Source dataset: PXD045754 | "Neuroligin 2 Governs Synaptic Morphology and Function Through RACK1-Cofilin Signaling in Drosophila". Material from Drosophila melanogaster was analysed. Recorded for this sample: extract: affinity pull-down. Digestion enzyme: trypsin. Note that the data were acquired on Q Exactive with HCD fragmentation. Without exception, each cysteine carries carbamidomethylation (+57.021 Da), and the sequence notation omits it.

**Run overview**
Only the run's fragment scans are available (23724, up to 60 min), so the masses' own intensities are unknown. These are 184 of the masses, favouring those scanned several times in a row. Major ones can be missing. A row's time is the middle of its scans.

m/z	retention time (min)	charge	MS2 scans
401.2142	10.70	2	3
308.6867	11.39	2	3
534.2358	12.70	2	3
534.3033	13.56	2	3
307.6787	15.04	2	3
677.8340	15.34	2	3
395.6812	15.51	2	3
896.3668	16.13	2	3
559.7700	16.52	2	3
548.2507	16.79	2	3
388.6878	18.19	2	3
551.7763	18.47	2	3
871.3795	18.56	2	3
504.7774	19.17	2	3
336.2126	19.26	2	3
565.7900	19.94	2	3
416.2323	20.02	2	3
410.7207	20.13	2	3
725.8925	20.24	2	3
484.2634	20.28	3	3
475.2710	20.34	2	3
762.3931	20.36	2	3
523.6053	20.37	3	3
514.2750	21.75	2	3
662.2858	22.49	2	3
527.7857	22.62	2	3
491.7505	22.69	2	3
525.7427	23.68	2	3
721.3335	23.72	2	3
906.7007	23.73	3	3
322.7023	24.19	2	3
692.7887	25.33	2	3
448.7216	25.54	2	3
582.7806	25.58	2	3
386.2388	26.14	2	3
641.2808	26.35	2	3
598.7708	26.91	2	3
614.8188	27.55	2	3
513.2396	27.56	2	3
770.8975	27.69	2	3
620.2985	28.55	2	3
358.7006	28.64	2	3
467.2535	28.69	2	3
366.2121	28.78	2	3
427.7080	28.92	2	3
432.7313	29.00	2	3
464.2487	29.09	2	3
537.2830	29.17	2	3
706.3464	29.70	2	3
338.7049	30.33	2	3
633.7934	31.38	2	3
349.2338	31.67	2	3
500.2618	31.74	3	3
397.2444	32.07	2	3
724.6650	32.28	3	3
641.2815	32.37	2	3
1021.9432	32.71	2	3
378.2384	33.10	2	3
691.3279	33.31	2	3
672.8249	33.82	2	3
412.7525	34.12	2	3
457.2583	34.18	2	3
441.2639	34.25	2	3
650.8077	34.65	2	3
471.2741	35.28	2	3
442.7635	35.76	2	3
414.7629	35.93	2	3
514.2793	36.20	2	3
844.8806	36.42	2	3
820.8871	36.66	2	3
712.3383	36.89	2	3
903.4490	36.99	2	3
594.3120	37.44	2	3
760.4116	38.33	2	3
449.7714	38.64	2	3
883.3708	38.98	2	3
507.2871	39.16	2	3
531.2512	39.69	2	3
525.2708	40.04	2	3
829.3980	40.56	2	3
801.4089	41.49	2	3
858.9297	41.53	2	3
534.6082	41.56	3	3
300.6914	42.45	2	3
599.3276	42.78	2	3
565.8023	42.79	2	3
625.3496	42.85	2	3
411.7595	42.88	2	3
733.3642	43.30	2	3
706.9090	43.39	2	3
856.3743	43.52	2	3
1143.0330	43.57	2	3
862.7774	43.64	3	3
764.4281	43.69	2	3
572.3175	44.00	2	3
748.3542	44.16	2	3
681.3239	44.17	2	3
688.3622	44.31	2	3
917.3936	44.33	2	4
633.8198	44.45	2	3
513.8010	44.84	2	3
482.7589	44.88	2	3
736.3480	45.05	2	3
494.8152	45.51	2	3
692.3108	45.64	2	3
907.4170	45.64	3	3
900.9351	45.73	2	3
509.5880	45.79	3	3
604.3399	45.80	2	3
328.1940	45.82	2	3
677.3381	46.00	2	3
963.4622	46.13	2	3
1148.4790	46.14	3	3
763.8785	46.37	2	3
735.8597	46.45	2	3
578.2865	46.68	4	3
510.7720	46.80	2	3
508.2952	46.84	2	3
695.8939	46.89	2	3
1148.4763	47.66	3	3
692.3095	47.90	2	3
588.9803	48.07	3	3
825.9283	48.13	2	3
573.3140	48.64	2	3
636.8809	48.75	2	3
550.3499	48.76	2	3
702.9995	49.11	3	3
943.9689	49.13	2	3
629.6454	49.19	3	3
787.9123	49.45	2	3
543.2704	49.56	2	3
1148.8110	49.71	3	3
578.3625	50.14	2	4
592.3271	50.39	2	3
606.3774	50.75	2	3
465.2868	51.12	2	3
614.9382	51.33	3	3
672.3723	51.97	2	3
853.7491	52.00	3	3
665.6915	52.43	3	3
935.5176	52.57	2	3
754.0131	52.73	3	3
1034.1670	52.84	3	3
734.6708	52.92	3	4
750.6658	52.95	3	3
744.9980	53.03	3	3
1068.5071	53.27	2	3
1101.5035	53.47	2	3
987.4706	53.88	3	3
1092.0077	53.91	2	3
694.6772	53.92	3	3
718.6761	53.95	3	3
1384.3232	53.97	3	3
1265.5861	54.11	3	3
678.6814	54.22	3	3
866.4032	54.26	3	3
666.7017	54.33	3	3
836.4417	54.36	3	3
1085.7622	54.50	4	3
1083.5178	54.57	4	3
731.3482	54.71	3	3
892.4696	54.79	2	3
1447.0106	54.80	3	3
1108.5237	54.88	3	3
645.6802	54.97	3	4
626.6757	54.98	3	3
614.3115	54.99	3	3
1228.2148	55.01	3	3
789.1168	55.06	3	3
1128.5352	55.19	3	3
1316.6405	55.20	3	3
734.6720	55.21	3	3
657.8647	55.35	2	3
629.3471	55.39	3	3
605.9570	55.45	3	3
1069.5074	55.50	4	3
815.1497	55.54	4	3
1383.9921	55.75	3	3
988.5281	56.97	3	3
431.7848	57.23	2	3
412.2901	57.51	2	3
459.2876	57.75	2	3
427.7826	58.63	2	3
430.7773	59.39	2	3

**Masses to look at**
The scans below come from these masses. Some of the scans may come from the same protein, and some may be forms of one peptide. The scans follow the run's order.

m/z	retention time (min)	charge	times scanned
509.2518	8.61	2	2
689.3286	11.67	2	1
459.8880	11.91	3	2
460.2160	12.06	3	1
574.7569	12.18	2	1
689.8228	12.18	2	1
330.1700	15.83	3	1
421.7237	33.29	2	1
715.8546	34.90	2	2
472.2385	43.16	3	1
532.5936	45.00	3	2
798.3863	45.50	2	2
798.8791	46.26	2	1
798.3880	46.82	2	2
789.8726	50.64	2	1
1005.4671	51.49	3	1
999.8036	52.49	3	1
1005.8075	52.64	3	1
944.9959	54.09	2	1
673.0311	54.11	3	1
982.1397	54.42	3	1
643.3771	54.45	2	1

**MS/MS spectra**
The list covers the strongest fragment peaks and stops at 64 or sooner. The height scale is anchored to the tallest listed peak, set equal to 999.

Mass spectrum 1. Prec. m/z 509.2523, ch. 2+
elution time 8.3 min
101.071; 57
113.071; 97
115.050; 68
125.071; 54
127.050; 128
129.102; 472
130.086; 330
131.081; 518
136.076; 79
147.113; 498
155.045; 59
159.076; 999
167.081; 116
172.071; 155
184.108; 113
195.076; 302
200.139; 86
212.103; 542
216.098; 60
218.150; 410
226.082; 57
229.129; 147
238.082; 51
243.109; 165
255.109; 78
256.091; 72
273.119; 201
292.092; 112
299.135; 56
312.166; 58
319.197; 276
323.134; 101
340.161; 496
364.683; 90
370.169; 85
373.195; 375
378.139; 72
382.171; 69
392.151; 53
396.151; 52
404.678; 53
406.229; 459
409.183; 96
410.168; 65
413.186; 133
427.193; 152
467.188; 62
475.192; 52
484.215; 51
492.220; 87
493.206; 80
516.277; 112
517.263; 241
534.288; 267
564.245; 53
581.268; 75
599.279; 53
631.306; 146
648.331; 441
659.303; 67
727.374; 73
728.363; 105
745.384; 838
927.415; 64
Candidate sequences: {"TGNPNQSTAK": 0.99}
Ion assignments: 147.11 = y1, 218.15 = y2, 319.20 = y3, 406.23 = y4, 534.29 = y5, 648.33 = y6, 745.38 = y7, 373.20 = y7 2+, 159.08 = b2, 273.12 = b3, 370.17 = b4, 484.22 = b5, 129.10 = y1-H2O, 130.09 = y1-NH3, 200.14 = y2-H2O, 516.28 = y5-H2O, 517.26 = y5-NH3, 631.31 = y6-NH3, 727.37 = y7-H2O, 728.36 = y7-NH3, 364.68 = y7-NH3 2+, 255.11 = b3-H2O, 256.09 = b3-NH3, 467.19 = b5-NH3, 131.08 = a2, 172.07 = internal-GN, 184.11 = internal-NP-CO, 212.10 = internal-NP, 216.10 = internal-QS, 243.11 = internal-NQ, 340.16 = internal-PNQ, 427.19 = internal-PNQS, 599.28 = internal-PNQSTA, 101.07 = imm. Q

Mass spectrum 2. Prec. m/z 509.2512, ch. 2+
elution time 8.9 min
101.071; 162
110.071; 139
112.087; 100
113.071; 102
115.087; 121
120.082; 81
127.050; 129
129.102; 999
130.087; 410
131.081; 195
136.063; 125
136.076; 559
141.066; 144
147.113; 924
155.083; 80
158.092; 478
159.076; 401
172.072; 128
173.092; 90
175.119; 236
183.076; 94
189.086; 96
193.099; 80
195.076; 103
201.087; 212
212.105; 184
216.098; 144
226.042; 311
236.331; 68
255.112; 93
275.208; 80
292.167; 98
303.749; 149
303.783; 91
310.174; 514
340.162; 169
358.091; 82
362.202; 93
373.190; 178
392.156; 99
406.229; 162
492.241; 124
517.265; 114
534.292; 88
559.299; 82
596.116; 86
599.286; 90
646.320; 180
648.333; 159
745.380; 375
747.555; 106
The same precursor as scan 1. Shared peaks include scan 1's b2, y1, y4, y5, y6, y7 and y7 2+.
Candidate sequences: {"TGNPNQSTAK": 0.99}
Ion assignments: 147.11 = y1, 406.23 = y4, 534.29 = y5, 648.33 = y6, 745.38 = y7, 373.19 = y7 2+, 159.08 = b2, 129.10 = y1-H2O, 130.09 = y1-NH3, 517.27 = y5-NH3, 141.07 = b2-H2O, 255.11 = b3-H2O, 131.08 = a2, 340.16 = internal-PNQ, 101.07 = imm. Q

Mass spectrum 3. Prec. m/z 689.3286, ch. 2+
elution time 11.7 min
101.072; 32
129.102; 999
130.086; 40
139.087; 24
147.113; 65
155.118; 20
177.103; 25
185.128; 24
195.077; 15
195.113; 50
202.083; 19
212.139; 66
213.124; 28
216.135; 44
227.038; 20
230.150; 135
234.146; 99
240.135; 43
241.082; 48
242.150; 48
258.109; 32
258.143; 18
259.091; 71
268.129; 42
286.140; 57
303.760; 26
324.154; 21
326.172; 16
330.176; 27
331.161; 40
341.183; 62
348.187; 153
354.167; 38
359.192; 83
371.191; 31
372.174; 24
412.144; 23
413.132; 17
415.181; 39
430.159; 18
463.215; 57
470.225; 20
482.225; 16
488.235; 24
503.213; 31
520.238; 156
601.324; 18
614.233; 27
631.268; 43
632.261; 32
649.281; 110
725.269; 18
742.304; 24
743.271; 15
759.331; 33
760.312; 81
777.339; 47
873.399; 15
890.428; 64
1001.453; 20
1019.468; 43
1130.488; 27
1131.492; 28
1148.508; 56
Candidate sequences: {"TKEELQEGDNSK": 0.99}
Ion assignments: 147.11 = y1, 234.15 = y2, 348.19 = y3, 463.22 = y4, 520.24 = y5, 649.28 = y6, 777.34 = y7, 890.43 = y8, 1019.47 = y9, 1148.51 = y10, 230.15 = b2, 359.19 = b3, 488.24 = b4, 601.32 = b5, 129.10 = y1-H2O, 130.09 = y1-NH3, 216.14 = y2-H2O, 330.18 = y3-H2O, 331.16 = y3-NH3, 503.21 = y5-NH3, 631.27 = y6-H2O, 759.33 = y7-H2O, 760.31 = y7-NH3, 873.40 = y8-NH3, 1001.45 = y9-H2O, 1130.49 = y10-H2O, 1131.49 = y10-NH3, 212.14 = b2-H2O, 213.12 = b2-NH3, 341.18 = b3-H2O, 470.23 = b4-H2O, 202.08 = internal-NS, 240.14 = internal-KE-H2O, 241.08 = internal-EE-H2O, 242.15 = internal-LQ, 258.11 = internal-QE, 258.14 = internal-KE, 259.09 = internal-EE, 354.17 = internal-EEL-H2O, 371.19 = internal-ELQ, 372.17 = internal-EEL, 430.16 = internal-QEGD, 101.07 = imm. Q

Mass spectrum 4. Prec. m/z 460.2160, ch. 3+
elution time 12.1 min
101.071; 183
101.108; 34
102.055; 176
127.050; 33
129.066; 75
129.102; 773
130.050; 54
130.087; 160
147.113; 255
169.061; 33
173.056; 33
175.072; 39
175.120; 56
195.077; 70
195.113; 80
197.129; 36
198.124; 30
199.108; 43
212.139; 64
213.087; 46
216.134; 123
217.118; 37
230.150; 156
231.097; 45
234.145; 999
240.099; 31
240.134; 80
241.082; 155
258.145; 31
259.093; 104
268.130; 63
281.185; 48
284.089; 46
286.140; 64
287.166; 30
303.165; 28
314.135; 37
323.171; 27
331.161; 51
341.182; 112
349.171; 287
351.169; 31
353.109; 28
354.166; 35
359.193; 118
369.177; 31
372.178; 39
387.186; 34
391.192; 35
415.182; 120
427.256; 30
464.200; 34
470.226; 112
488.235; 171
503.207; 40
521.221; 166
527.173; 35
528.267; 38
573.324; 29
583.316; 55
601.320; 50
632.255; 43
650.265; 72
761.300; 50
Relative to scan 3, this peptide measures about 0.98 Da heavier. The peaks in common include scan 3's b2, b3, b4, b5, y1 and y2. Moved by the same mass: scan 3's y3 to 349.17, y4 to 464.20, y5 to 521.22, y6 to 650.27.
Candidate sequences: {"TKEELQEGDN[+0.9840]SK": 0.99}
Ion assignments: 147.11 = y1, 234.15 = y2, 349.17 = y3, 464.20 = y4, 521.22 = y5, 650.27 = y6, 230.15 = b2, 359.19 = b3, 488.24 = b4, 601.32 = b5, 129.10 = y1-H2O, 130.09 = y1-NH3, 216.13 = y2-H2O, 217.12 = y2-NH3, 331.16 = y3-H2O, 503.21 = y5-H2O, 632.26 = y6-H2O, 761.30 = y7-NH3, 212.14 = b2-H2O, 341.18 = b3-H2O, 470.23 = b4-H2O, 573.32 = a5, 173.06 = internal-GD, 231.10 = internal-EE-CO, 240.13 = internal-KE-H2O, 241.08 = internal-EE-H2O, 258.15 = internal-KE, 259.09 = internal-EE, 354.17 = internal-EEL-H2O, 369.18 = internal-KEE-H2O, 372.18 = internal-EEL, 387.19 = internal-KEE, 101.07 = imm. Q, 101.11 = imm. K, 102.06 = imm. E

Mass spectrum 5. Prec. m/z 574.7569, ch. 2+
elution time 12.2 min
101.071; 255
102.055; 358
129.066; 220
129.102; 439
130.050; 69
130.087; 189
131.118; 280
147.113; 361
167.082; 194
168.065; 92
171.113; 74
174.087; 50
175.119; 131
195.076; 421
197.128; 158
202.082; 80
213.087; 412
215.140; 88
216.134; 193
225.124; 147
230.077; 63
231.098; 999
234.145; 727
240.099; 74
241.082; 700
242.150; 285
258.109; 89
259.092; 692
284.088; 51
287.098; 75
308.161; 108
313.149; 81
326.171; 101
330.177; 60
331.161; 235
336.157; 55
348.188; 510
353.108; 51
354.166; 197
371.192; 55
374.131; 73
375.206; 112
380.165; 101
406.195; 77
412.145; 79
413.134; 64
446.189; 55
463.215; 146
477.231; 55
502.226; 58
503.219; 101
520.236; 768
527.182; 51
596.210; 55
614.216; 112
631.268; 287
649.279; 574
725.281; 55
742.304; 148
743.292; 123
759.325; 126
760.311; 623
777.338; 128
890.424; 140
Against scan 3, the neutral mass is about 229.14 Da lighter. Shared peaks include that scan's y1, y2, y3, y4, y5, y6, y7 and y8. Shifted by that mass: that scan's b4 to 259.09 (b2 here).
Candidate sequences: {"EELQEGDNSK": 0.99}
Ion assignments: 147.11 = y1, 234.15 = y2, 348.19 = y3, 463.22 = y4, 520.24 = y5, 649.28 = y6, 777.34 = y7, 890.42 = y8, 259.09 = b2, 129.10 = y1-H2O, 130.09 = y1-NH3, 216.13 = y2-H2O, 330.18 = y3-H2O, 331.16 = y3-NH3, 446.19 = y4-NH3, 502.23 = y5-H2O, 631.27 = y6-H2O, 759.33 = y7-H2O, 760.31 = y7-NH3, 380.17 = y7-H2O 2+, 241.08 = b2-H2O, 354.17 = b3-H2O, 102.06 = a1, 231.10 = a2, 174.09 = internal-NS-CO, 202.08 = internal-NS, 230.08 = internal-DN, 240.10 = internal-QE-H2O, 242.15 = internal-LQ, 258.11 = internal-QE, 287.10 = internal-GDN, 371.19 = internal-ELQ, 374.13 = internal-GDNS, 101.07 = imm. Q

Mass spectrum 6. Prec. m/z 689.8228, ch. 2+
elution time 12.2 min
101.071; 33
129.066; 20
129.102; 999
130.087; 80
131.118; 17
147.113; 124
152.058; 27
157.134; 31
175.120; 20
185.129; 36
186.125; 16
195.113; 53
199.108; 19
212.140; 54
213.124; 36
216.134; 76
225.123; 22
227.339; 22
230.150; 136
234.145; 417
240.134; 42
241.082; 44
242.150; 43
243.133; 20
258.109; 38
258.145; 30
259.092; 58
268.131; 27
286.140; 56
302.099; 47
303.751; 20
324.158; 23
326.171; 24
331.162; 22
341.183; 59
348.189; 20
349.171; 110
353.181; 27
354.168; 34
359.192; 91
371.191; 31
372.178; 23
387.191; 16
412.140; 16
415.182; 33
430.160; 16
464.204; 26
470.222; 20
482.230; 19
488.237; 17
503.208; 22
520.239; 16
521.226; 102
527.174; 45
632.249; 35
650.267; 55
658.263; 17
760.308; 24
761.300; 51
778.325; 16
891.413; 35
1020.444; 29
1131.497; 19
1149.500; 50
Same neutral mass as scan 4, in a different charge state and at about the same time. Recurring here: that scan's b3, b4, y1, y2, y3, y4, y5 and y6.
Candidate sequences: {"TKEELQEGDN[+0.9840]SK": 0.99}
Ion assignments: 147.11 = y1, 234.15 = y2, 349.17 = y3, 464.20 = y4, 521.23 = y5, 650.27 = y6, 778.33 = y7, 891.41 = y8, 1020.44 = y9, 1149.50 = y10, 230.15 = b2, 359.19 = b3, 488.24 = b4, 129.10 = y1-H2O, 130.09 = y1-NH3, 216.13 = y2-H2O, 331.16 = y3-H2O, 503.21 = y5-H2O, 632.25 = y6-H2O, 760.31 = y7-H2O, 761.30 = y7-NH3, 1131.50 = y10-H2O, 212.14 = b2-H2O, 213.12 = b2-NH3, 341.18 = b3-H2O, 470.22 = b4-H2O, 225.12 = internal-EL-H2O, 240.13 = internal-KE-H2O, 241.08 = internal-EE-H2O, 242.15 = internal-LQ, 243.13 = internal-EL, 258.11 = internal-QE, 258.15 = internal-KE, 259.09 = internal-EE, 302.10 = internal-EGD, 353.18 = internal-ELQ-H2O, 354.17 = internal-EEL-H2O, 371.19 = internal-ELQ, 372.18 = internal-EEL, 387.19 = internal-KEE, 430.16 = internal-QEGD, 101.07 = imm. Q

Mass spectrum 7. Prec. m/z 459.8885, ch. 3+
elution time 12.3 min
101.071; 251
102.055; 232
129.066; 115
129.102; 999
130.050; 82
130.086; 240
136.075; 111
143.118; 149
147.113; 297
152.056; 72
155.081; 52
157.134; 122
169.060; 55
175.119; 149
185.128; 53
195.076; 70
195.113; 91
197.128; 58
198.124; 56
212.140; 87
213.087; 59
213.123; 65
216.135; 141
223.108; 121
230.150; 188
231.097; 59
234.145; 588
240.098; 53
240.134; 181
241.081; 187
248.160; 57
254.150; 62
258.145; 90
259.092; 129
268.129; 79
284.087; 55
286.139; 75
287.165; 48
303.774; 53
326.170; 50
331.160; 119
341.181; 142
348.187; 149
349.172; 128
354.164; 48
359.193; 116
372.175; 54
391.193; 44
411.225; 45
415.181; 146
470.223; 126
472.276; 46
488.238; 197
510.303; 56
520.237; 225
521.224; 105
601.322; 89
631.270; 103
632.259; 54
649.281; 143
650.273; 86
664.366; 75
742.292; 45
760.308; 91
The same neutral mass as scan 3, at another charge. Shared peaks include that scan's b3, b4, b5, y1, y2, y3, y5 and y6.
Candidate sequences: {"TKEELQEGDNSK": 0.99}
Ion assignments: 147.11 = y1, 234.15 = y2, 348.19 = y3, 520.24 = y5, 649.28 = y6, 230.15 = b2, 359.19 = b3, 488.24 = b4, 601.32 = b5, 129.10 = y1-H2O, 130.09 = y1-NH3, 216.14 = y2-H2O, 331.16 = y3-NH3, 223.11 = y4-H2O 2+, 631.27 = y6-H2O, 632.26 = y6-NH3, 760.31 = y7-NH3, 212.14 = b2-H2O, 213.12 = b2-NH3, 341.18 = b3-H2O, 470.22 = b4-H2O, 231.10 = internal-EE-CO, 240.13 = internal-KE-H2O, 241.08 = internal-EE-H2O, 258.15 = internal-KE, 259.09 = internal-EE, 354.16 = internal-EEL-H2O, 372.18 = internal-EEL, 101.07 = imm. Q, 102.06 = imm. E

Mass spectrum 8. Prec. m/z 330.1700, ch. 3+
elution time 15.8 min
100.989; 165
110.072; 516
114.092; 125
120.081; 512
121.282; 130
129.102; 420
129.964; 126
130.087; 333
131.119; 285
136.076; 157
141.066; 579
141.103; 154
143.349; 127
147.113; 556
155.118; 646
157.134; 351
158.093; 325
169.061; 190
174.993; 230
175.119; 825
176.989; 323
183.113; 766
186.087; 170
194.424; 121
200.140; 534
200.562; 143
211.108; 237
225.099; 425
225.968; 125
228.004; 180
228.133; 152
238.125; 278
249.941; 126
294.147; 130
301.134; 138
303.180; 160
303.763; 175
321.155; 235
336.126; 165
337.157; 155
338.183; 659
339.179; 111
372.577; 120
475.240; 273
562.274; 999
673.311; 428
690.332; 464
Candidate sequences: {"ANIQSHYR": 0.99}
Ion assignments: 175.12 = y1, 338.18 = y2, 475.24 = y3, 238.13 = y3 2+, 562.27 = y4, 690.33 = y5, 186.09 = b2, 321.16 = y2-NH3, 673.31 = y5-NH3, 337.16 = y5-NH3 2+, 169.06 = b2-NH3, 158.09 = a2, 110.07 = imm. H, 136.08 = imm. Y

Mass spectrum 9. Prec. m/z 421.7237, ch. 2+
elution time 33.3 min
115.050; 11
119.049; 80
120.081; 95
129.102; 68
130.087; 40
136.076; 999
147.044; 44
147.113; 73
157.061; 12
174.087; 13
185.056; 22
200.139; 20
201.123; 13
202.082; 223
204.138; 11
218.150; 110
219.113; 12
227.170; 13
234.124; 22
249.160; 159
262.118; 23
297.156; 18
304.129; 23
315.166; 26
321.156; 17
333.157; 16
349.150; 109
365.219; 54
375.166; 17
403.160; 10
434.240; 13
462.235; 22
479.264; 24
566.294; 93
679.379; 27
Candidate sequences: {"YLSNFAK": 0.99}
Ion assignments: 147.11 = y1, 218.15 = y2, 365.22 = y3, 479.26 = y4, 566.29 = y5, 679.38 = y6, 129.10 = y1-H2O, 130.09 = y1-NH3, 200.14 = y2-H2O, 201.12 = y2-NH3, 462.24 = y4-NH3, 249.16 = a2, 174.09 = internal-SN-CO, 202.08 = internal-SN, 219.11 = internal-FA, 234.12 = internal-NF-CO, 262.12 = internal-NF, 297.16 = internal-LSN-H2O, 315.17 = internal-LSN, 333.16 = internal-NFA, 349.15 = internal-SNF, 120.08 = imm. F, 136.08 = imm. Y

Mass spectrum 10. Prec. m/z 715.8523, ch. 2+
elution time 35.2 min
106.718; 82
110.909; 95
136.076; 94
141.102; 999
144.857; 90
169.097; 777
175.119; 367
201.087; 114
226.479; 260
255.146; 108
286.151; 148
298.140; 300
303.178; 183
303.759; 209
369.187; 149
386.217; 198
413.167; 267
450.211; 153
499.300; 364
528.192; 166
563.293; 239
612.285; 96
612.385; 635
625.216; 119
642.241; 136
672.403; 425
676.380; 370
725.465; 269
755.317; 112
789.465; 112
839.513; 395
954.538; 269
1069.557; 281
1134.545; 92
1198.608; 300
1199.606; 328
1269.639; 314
Candidate sequences: {"PAEDDNIIIM[+15.9949]QR": 0.99}
Ion assignments: 175.12 = y1, 303.18 = y2, 450.21 = y3, 563.29 = y4, 676.38 = y5, 789.47 = y6, 169.10 = b2, 298.14 = b3, 413.17 = b4, 528.19 = b5, 642.24 = b6, 755.32 = b7, 286.15 = y2-NH3, 386.22 = y3-CH4SO, 499.30 = y4-CH4SO, 612.39 = y5-CH4SO, 725.47 = y6-CH4SO, 839.51 = y7-CH4SO, 954.54 = y8-CH4SO, 1069.56 = y9-CH4SO, 1198.61 = y10-CH4SO, 1269.64 = y11-CH4SO, 625.22 = b6-NH3, 141.10 = a2, 201.09 = internal-AE, 1199.61 = y10-CH4SO isotope

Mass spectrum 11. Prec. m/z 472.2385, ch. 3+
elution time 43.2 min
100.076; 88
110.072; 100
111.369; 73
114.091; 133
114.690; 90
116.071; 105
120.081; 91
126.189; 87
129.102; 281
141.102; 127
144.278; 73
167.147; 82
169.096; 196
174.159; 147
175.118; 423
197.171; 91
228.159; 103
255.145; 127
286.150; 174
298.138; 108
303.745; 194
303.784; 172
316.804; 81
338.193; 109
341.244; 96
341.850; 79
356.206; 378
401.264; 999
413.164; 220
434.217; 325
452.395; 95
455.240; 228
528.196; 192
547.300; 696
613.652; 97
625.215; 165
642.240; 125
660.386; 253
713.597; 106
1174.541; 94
Compared with scan 10, the neutral mass is about 16.00 Da lighter. Shared peaks include that scan's b2, b3, b4, b5, b6 and y1. Moved by the same mass: scan 10's y3 to 434.22, y4 to 547.30, y5 to 660.39.
Candidate sequences: {"PAEDDNIIIMQR": 0.99}
Ion assignments: 175.12 = y1, 434.22 = y3, 547.30 = y4, 660.39 = y5, 169.10 = b2, 298.14 = b3, 413.16 = b4, 528.20 = b5, 642.24 = b6, 286.15 = y2-NH3, 625.22 = b6-NH3, 141.10 = a2

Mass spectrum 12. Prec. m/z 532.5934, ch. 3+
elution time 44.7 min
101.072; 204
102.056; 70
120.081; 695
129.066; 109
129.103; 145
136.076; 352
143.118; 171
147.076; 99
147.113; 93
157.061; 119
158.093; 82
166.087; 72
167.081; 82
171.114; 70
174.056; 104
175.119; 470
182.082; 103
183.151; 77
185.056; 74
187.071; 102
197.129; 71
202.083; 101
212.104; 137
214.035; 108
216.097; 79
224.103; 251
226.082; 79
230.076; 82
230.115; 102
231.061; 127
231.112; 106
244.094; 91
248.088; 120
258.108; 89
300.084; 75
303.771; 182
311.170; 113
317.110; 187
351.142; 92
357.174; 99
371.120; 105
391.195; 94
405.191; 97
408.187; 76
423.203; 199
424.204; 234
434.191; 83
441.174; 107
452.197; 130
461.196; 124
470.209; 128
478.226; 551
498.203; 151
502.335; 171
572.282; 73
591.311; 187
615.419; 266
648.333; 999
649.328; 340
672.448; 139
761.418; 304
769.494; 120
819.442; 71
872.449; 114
Candidate sequences: {"SNDAAFTQLGISSER": 0.99}
Ion assignments: 175.12 = y1, 391.20 = y3, 478.23 = y4, 591.31 = y5, 648.33 = y6, 761.42 = y7, 202.08 = b2, 317.11 = b3, 158.09 = y1-NH3, 461.20 = y4-NH3, 872.45 = y8-NH3, 185.06 = b2-NH3, 300.08 = b3-NH3, 371.12 = b4-NH3, 441.17 = b5-H2O, 143.12 = internal-LG-CO, 171.11 = internal-LG, 187.07 = internal-DA, 212.10 = internal-TQ-H2O, 230.08 = internal-ND, 230.12 = internal-TQ, 258.11 = internal-DAA, 101.07 = imm. Q, 102.06 = imm. E, 120.08 = imm. F

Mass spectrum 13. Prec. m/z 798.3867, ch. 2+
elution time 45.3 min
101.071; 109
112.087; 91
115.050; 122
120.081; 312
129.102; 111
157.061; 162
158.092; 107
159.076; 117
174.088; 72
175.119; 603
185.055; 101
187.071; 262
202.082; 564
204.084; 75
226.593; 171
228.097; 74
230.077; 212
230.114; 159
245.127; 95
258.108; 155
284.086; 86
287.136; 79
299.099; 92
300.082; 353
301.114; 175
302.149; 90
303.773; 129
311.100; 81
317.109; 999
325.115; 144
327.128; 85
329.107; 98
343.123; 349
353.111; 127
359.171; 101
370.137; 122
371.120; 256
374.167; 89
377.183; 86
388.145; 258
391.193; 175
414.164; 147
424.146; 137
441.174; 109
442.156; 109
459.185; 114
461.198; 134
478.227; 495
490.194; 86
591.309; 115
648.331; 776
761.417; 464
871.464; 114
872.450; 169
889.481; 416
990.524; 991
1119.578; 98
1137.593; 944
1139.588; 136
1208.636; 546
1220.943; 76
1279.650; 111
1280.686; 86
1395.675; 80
Same neutral mass as scan 12, in a different charge state. Recurring here: scan 12's b2, b3, y1, y3, y4, y5, y6 and y7.
Candidate sequences: {"SNDAAFTQLGISSER": 0.99}
Ion assignments: 175.12 = y1, 391.19 = y3, 478.23 = y4, 591.31 = y5, 648.33 = y6, 761.42 = y7, 889.48 = y8, 990.52 = y9, 1137.59 = y10, 1208.64 = y11, 202.08 = b2, 317.11 = b3, 388.15 = b4, 459.19 = b5, 158.09 = y1-NH3, 287.14 = y2-NH3, 374.17 = y3-NH3, 461.20 = y4-NH3, 871.46 = y8-H2O, 872.45 = y8-NH3, 1119.58 = y10-H2O, 185.06 = b2-NH3, 299.10 = b3-H2O, 300.08 = b3-NH3, 370.14 = b4-H2O, 371.12 = b4-NH3, 441.17 = b5-H2O, 442.16 = b5-NH3, 174.09 = a2, 159.08 = internal-DA-CO, 187.07 = internal-DA, 230.08 = internal-ND, 230.11 = internal-TQ, 258.11 = internal-DAA, 301.11 = internal-NDA, 359.17 = internal-FTQ-H2O, 377.18 = internal-FTQ, 101.07 = imm. Q, 112.09 = imm. R-NH3, 120.08 = imm. F

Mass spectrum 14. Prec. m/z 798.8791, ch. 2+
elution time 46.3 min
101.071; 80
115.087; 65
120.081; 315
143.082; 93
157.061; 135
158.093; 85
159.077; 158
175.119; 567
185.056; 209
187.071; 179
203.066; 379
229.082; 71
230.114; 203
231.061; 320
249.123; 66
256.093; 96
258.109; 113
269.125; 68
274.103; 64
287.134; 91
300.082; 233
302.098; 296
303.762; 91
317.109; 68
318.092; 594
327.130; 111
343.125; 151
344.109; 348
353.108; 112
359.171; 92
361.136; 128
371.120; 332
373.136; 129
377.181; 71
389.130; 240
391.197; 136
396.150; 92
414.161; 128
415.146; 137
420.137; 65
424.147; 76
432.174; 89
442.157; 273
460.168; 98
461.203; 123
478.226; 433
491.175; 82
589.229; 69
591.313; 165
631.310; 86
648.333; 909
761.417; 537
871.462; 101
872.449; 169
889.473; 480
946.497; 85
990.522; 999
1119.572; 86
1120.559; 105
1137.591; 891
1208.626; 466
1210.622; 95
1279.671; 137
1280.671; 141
Against scan 13, the neutral mass is about 0.98 Da heavier. Recurring here: that scan's y4, y5, y6, y7, y8, y9, y10 and y11. Moved by the same mass: scan 13's b2 to 203.07, b3 to 318.09, b4 to 389.13, b5 to 460.17.
Candidate sequences: {"SN[+0.9840]DAAFTQLGISSER": 0.98}
Ion assignments: 175.12 = y1, 391.20 = y3, 478.23 = y4, 591.31 = y5, 648.33 = y6, 761.42 = y7, 889.47 = y8, 990.52 = y9, 1137.59 = y10, 1208.63 = y11, 1279.67 = y12, 203.07 = b2, 318.09 = b3, 389.13 = b4, 460.17 = b5, 158.09 = y1-NH3, 287.13 = y2-NH3, 461.20 = y4-NH3, 631.31 = y6-NH3, 871.46 = y8-H2O, 872.45 = y8-NH3, 1119.57 = y10-H2O, 1120.56 = y10-NH3, 185.06 = b2-H2O, 300.08 = b3-H2O, 371.12 = b4-H2O, 442.16 = b5-H2O, 589.23 = b6-H2O, 361.14 = a4, 432.17 = a5, 115.09 = internal-AA-CO, 143.08 = internal-AA, 159.08 = internal-DA-CO, 187.07 = internal-DA, 230.11 = internal-TQ, 231.06 = internal-N[+0.9840]D, 249.12 = internal-FT, 258.11 = internal-DAA, 302.10 = internal-N[+0.9840]DA, 359.17 = internal-FTQ-H2O, 373.14 = internal-N[+0.9840]DAA, 377.18 = internal-FTQ, 101.07 = imm. Q, 120.08 = imm. F, 1280.67 = y12 isotope

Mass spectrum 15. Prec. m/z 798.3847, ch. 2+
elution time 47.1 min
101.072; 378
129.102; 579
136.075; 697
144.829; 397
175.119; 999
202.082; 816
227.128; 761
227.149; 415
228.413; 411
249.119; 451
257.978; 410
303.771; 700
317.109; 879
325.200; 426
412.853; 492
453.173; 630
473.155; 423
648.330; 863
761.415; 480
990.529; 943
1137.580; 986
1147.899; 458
The same neutral mass as scan 12, at another charge, but 2 min later. Recurring here: that scan's b2, b3, y1, y6 and y7.
Candidate sequences: {"SNDAAFTQLGISSER": 0.99}
Ion assignments: 175.12 = y1, 648.33 = y6, 761.42 = y7, 990.53 = y9, 1137.58 = y10, 202.08 = b2, 317.11 = b3, 101.07 = imm. Q

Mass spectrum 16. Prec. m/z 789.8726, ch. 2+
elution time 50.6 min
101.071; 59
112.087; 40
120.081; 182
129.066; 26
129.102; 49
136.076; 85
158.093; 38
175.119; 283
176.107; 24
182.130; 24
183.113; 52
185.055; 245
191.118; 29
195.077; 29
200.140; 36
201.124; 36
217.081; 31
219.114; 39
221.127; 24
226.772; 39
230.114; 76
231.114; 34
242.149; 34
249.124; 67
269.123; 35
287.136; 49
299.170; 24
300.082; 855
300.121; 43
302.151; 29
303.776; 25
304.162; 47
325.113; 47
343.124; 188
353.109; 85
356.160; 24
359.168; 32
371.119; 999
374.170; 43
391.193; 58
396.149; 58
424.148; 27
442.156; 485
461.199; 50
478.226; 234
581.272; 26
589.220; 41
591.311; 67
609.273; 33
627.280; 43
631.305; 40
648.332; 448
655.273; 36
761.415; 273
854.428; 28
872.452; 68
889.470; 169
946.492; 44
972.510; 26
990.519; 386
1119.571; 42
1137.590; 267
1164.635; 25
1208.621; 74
Relative to scan 15, this peptide measures about 17.02 Da lighter. Shared peaks include scan 15's y1, y6, y7, y9 and y10. Moved by the same mass: that scan's b2 to 185.06, b3 to 300.08.
Candidate sequences: {"SN[-17.0265]DAAFTQLGISSER": 0.75}
Ion assignments: 175.12 = y1, 304.16 = y2, 391.19 = y3, 478.23 = y4, 591.31 = y5, 648.33 = y6, 761.42 = y7, 889.47 = y8, 990.52 = y9, 1137.59 = y10, 1208.62 = y11, 185.06 = b2, 300.08 = b3, 371.12 = b4, 442.16 = b5, 589.22 = b6, 158.09 = y1-NH3, 287.14 = y2-NH3, 374.17 = y3-NH3, 461.20 = y4-NH3, 631.31 = y6-NH3, 872.45 = y8-NH3, 972.51 = y9-H2O, 1119.57 = y10-H2O, 353.11 = b4-H2O, 424.15 = b5-H2O, 343.12 = a4, 183.11 = internal-IS-H2O, 191.12 = internal-AF-CO, 201.12 = internal-IS, 217.08 = internal-SE, 219.11 = internal-AF, 221.13 = internal-FT-CO, 230.11 = internal-TQ, 231.11 = internal-FT-H2O, 242.15 = internal-QL, 249.12 = internal-FT, 299.17 = internal-QLG, 101.07 = imm. Q, 112.09 = imm. R-NH3, 120.08 = imm. F

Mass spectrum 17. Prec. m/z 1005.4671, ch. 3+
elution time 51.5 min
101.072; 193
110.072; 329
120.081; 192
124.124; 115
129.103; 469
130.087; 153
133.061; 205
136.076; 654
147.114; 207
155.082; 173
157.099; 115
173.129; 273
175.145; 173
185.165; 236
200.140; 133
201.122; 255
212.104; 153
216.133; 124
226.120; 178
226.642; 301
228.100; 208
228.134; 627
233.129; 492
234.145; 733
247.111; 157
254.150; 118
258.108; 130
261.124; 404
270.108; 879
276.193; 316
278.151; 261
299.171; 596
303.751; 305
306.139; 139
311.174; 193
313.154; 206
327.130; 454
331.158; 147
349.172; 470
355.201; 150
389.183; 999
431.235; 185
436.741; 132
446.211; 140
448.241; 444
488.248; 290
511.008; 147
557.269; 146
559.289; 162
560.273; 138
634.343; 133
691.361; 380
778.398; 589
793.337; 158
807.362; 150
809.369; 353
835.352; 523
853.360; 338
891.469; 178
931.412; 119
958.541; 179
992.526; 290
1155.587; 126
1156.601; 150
Candidate sequences: {"LNALM[+15.9949]GGGGACGSGPGDIADAYTLSGSVVDSK via the M+1 peak": 0.80, "LNALMGGGGACGSGP[+15.9949]GDIADAYTLSGSVVDSK via the M+1 peak": 0.10}
These differ only in where the modification sits.
Ion assignments for the leading candidate: 147.11 = y1, 234.15 = y2, 349.17 = y3, 448.24 = y4, 634.34 = y6, 691.36 = y7, 778.40 = y8, 891.47 = y9, 992.53 = y10, 1155.59 = y11, 228.13 = b2, 299.17 = b3, 559.29 = b5, 129.10 = y1-H2O, 130.09 = y1-NH3, 216.13 = y2-H2O, 331.16 = y3-H2O, 488.25 = y10-NH3 2+, 200.14 = a2, 212.10 = internal-GPG, 258.11 = internal-ADA, 270.11 = internal-PGD, 327.13 = internal-GPGD, 389.18 = internal-ALM[+15.9949]G, 136.08 = imm. Y

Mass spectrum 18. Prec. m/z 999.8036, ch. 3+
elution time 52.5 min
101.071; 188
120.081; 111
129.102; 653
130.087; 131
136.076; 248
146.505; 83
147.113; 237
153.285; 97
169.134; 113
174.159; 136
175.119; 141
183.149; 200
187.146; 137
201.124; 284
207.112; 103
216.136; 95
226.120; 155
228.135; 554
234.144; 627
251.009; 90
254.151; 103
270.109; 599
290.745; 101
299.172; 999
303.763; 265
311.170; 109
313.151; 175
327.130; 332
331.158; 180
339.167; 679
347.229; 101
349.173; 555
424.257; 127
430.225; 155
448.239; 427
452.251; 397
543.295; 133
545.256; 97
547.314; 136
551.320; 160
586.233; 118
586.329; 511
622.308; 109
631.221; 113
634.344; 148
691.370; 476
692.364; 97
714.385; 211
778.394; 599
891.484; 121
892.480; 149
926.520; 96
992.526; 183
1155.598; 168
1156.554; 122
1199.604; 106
Candidate sequences: {"LNALMGGGGACGSGPGDIADAYTLSGSVVDSK": 0.90}
Ion assignments: 147.11 = y1, 234.14 = y2, 349.17 = y3, 448.24 = y4, 547.31 = y5, 634.34 = y6, 691.37 = y7, 778.39 = y8, 891.48 = y9, 992.53 = y10, 1155.60 = y11, 228.14 = b2, 299.17 = b3, 543.30 = b5, 129.10 = y1-H2O, 130.09 = y1-NH3, 216.14 = y2-H2O, 331.16 = y3-H2O, 430.23 = y4-H2O, 201.12 = internal-LS, 270.11 = internal-PGD, 327.13 = internal-GPGD, 136.08 = imm. Y

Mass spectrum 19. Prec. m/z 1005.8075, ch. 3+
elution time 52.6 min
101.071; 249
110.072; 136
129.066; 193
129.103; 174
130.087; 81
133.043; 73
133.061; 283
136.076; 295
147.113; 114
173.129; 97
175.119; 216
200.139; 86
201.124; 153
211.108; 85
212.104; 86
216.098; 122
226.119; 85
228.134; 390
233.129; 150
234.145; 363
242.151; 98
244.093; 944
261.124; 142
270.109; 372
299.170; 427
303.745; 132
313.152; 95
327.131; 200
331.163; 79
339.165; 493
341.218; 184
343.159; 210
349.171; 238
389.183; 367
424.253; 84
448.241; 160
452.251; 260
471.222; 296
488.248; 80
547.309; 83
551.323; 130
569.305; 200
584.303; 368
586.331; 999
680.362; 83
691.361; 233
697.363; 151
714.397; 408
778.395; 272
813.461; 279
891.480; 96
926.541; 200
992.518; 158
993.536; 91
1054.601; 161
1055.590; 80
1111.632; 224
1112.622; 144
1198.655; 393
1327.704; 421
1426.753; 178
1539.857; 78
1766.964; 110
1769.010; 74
Candidate sequences: {"LNALM[+15.9949]GGGGACGSGPGDIADAYTLSGSVVDSK via the M+2 peak": 0.45, "LNALMGGGGACGSGP[+15.9949]GDIADAYTLSGSVVDSK via the M+2 peak": 0.45}
These differ only in where the modification sits.
Ion assignments for the leading candidate: 147.11 = y1, 234.15 = y2, 349.17 = y3, 448.24 = y4, 547.31 = y5, 691.36 = y7, 778.40 = y8, 891.48 = y9, 992.52 = y10, 228.13 = b2, 299.17 = b3, 129.10 = y1-H2O, 130.09 = y1-NH3, 331.16 = y3-H2O, 488.25 = y10-NH3 2+, 211.11 = b2-NH3, 200.14 = a2, 212.10 = internal-GPG, 270.11 = internal-PGD, 327.13 = internal-GPGD, 389.18 = internal-ALM[+15.9949]G, 133.04 = imm. C(cam), 136.08 = imm. Y

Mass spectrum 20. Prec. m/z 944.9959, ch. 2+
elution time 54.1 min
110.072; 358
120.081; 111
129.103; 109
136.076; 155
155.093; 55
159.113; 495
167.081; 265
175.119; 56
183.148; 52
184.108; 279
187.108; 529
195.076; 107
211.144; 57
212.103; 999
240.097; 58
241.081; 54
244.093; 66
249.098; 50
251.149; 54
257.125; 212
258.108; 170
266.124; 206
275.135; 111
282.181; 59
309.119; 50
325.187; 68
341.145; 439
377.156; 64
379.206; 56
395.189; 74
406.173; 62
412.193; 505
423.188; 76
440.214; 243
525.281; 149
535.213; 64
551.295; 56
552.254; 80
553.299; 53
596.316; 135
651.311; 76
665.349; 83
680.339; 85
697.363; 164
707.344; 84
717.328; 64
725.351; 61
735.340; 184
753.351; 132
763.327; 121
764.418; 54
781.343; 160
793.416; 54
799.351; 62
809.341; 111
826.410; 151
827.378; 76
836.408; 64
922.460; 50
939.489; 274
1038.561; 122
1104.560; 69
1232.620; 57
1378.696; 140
Candidate sequences: {"SVLPNPNEVLETALHQQ": 0.99}
Ion assignments: 275.14 = y2, 412.19 = y3, 525.28 = y4, 596.32 = y5, 697.36 = y6, 826.41 = y7, 939.49 = y8, 1038.56 = y9, 1378.70 = y12, 187.11 = b2, 257.13 = y2-H2O, 258.11 = y2-NH3, 680.34 = y6-NH3, 922.46 = y8-NH3, 282.18 = b3-H2O, 159.11 = a2, 325.19 = internal-LPN, 341.15 = internal-PNE, 379.21 = internal-LHQ, 440.21 = internal-PNEV, 553.30 = internal-PNEVL, 651.31 = internal-PNPNEV, 110.07 = imm. H

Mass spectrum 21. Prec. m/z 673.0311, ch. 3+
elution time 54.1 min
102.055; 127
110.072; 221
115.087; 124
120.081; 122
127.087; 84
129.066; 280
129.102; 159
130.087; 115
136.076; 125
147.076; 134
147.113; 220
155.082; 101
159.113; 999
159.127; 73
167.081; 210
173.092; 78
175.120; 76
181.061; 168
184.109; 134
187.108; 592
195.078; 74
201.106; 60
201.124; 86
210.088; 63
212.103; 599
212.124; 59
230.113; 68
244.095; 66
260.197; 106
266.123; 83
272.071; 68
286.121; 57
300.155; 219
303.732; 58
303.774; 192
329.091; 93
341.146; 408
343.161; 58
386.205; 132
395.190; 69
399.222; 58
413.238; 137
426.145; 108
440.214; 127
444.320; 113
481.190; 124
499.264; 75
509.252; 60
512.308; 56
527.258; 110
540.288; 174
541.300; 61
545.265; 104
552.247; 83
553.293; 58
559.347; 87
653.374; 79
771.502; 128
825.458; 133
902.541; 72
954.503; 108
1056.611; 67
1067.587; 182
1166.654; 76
Relative to scan 20, this peptide measures about 128.09 Da heavier. The peaks in common include scan 20's b2. Shifted by that mass: that scan's y3 to 540.29 (y4 here), y4 to 653.37 (y5 here), y6 to 825.46 (y7 here), y7 to 954.50 (y8 here), y8 to 1067.59 (y9 here).
Candidate sequences: {"SVLPNPNEVLETALHQQK": 0.90}
Ion assignments: 147.11 = y1, 540.29 = y4, 653.37 = y5, 825.46 = y7, 413.24 = y7 2+, 954.50 = y8, 1067.59 = y9, 1166.65 = y10, 187.11 = b2, 129.10 = y1-H2O, 130.09 = y1-NH3, 386.21 = y3-NH3, 159.11 = a2, 341.15 = internal-PNE, 343.16 = internal-NEV, 440.21 = internal-PNEV, 102.06 = imm. E, 110.07 = imm. H

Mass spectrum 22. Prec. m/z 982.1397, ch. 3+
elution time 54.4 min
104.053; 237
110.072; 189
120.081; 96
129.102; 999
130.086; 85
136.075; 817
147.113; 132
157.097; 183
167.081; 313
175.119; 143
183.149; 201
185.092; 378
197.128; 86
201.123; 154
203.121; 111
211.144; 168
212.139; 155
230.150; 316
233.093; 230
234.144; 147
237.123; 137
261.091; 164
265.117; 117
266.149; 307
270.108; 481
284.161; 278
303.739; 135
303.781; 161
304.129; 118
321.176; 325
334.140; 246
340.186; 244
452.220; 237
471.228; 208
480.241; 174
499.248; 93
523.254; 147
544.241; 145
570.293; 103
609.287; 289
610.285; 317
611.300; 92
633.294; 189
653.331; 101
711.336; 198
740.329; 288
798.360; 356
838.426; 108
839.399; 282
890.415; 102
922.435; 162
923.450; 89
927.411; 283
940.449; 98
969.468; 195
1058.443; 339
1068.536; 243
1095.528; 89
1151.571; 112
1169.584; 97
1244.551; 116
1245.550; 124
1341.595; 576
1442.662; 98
Candidate sequences: {"TKPGDPIEMVTYSALPSVMESTSAMSSK": 0.99}
Ion assignments: 147.11 = y1, 234.14 = y2, 321.18 = y3, 452.22 = y4, 523.25 = y5, 610.29 = y6, 711.34 = y7, 798.36 = y8, 927.41 = y9, 1058.44 = y10, 1244.55 = y12, 1341.60 = y13, 230.15 = b2, 499.25 = b5, 838.43 = b8, 969.47 = b9, 1068.54 = b10, 1169.58 = b11, 129.10 = y1-H2O, 130.09 = y1-NH3, 212.14 = b2-H2O, 1151.57 = b11-H2O, 157.10 = internal-PS-CO, 167.08 = internal-PS-H2O, 183.15 = internal-PI-CO, 185.09 = internal-PS, 201.12 = internal-VT, 211.14 = internal-PI, 233.09 = internal-EM-CO, 237.12 = internal-TY-CO, 261.09 = internal-EM, 265.12 = internal-TY, 266.15 = internal-PSV-H2O, 270.11 = internal-PGD, 284.16 = internal-PSV, 340.19 = internal-PIE, 471.23 = internal-PIEM, 480.24 = internal-PGDPI, 544.24 = internal-PSVME, 570.29 = internal-PIEMV, 609.29 = internal-PGDPIE, 104.05 = imm. M, 136.08 = imm. Y, 1245.55 = y12 isotope

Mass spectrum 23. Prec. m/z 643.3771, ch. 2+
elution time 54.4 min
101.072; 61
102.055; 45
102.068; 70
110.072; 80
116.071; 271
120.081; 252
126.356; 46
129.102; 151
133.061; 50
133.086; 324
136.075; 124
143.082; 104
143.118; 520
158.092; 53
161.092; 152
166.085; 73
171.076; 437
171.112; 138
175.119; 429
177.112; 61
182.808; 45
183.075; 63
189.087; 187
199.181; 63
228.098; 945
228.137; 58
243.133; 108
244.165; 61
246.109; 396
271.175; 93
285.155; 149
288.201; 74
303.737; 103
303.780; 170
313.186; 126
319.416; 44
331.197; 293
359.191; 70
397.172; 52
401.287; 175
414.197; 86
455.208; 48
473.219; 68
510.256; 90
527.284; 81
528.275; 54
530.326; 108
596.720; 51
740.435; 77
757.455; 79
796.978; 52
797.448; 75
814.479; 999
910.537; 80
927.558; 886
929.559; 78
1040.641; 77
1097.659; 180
Candidate sequences: {"STGIIGNLELLR": 0.99}
Ion assignments: 175.12 = y1, 288.20 = y2, 401.29 = y3, 530.33 = y4, 757.46 = y6, 814.48 = y7, 927.56 = y8, 1040.64 = y9, 1097.66 = y10, 189.09 = b2, 246.11 = b3, 359.19 = b4, 158.09 = y1-NH3, 271.18 = y2-NH3, 740.44 = y6-NH3, 797.45 = y7-NH3, 910.54 = y8-NH3, 171.08 = b2-H2O, 228.10 = b3-H2O, 161.09 = a2, 331.20 = a4, 143.12 = internal-GI-CO, 171.11 = internal-GI, 243.13 = internal-LE, 285.16 = internal-IGN, 414.20 = internal-GNLE, 102.06 = imm. E

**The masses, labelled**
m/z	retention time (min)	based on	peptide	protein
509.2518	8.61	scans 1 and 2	TGNPNQSTAK	Nlg2
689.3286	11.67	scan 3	TKEELQEGDNSK	Nlg2
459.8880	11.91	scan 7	TKEELQEGDNSK	Nlg2
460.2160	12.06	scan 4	TKEELQEGDN[+0.9840]SK	Nlg2
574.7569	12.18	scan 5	EELQEGDNSK	Nlg2
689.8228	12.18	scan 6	TKEELQEGDN[+0.9840]SK	Nlg2
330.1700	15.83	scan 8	ANIQSHYR	Nlg2
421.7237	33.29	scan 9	YLSNFAK	Nlg2
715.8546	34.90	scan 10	PAEDDNIIIM[+15.9949]QR	Nlg2
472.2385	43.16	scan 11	PAEDDNIIIMQR	Nlg2
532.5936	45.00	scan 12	SNDAAFTQLGISSER	Nlg2
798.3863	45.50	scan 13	SNDAAFTQLGISSER	Nlg2
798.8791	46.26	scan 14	SN[+0.9840]DAAFTQLGISSER	Nlg2
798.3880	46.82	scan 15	SNDAAFTQLGISSER	Nlg2
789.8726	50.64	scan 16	SN[-17.0265]DAAFTQLGISSER (uncertain)	Nlg2, if the peptide is right
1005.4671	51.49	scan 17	LNALM[+15.9949]GGGGACGSGPGDIADAYTLSGSVVDSK via the M+1 peak (site uncertain)	Nlg2
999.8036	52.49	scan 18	LNALMGGGGACGSGPGDIADAYTLSGSVVDSK	Nlg2
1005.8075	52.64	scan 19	LNALM[+15.9949]GGGGACGSGPGDIADAYTLSGSVVDSK via the M+2 peak (site uncertain)	Nlg2
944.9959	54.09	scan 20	SVLPNPNEVLETALHQQ	Nlg2
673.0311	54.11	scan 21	SVLPNPNEVLETALHQQK	Nlg2
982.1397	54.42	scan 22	TKPGDPIEMVTYSALPSVMESTSAMSSK	Nlg2
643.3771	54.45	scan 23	STGIIGNLELLR	Nlg2

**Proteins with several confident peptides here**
- Scans 1, 2, 3, 4, 5, 6, 7, 8, 9, 10, 11, 12, 13, 14, 15, 17, 18, 19, 20, 21, 22 and 23: 12 peptides of Neuroligin (Nlg2, Q6NR70). These scans cover residues 684-718, 760-774, 804-811, 863-874, 945-956, 1004-1015, 1022-1053 and 1111-1138 of its 1248 residues. Scan 16 may belong here too.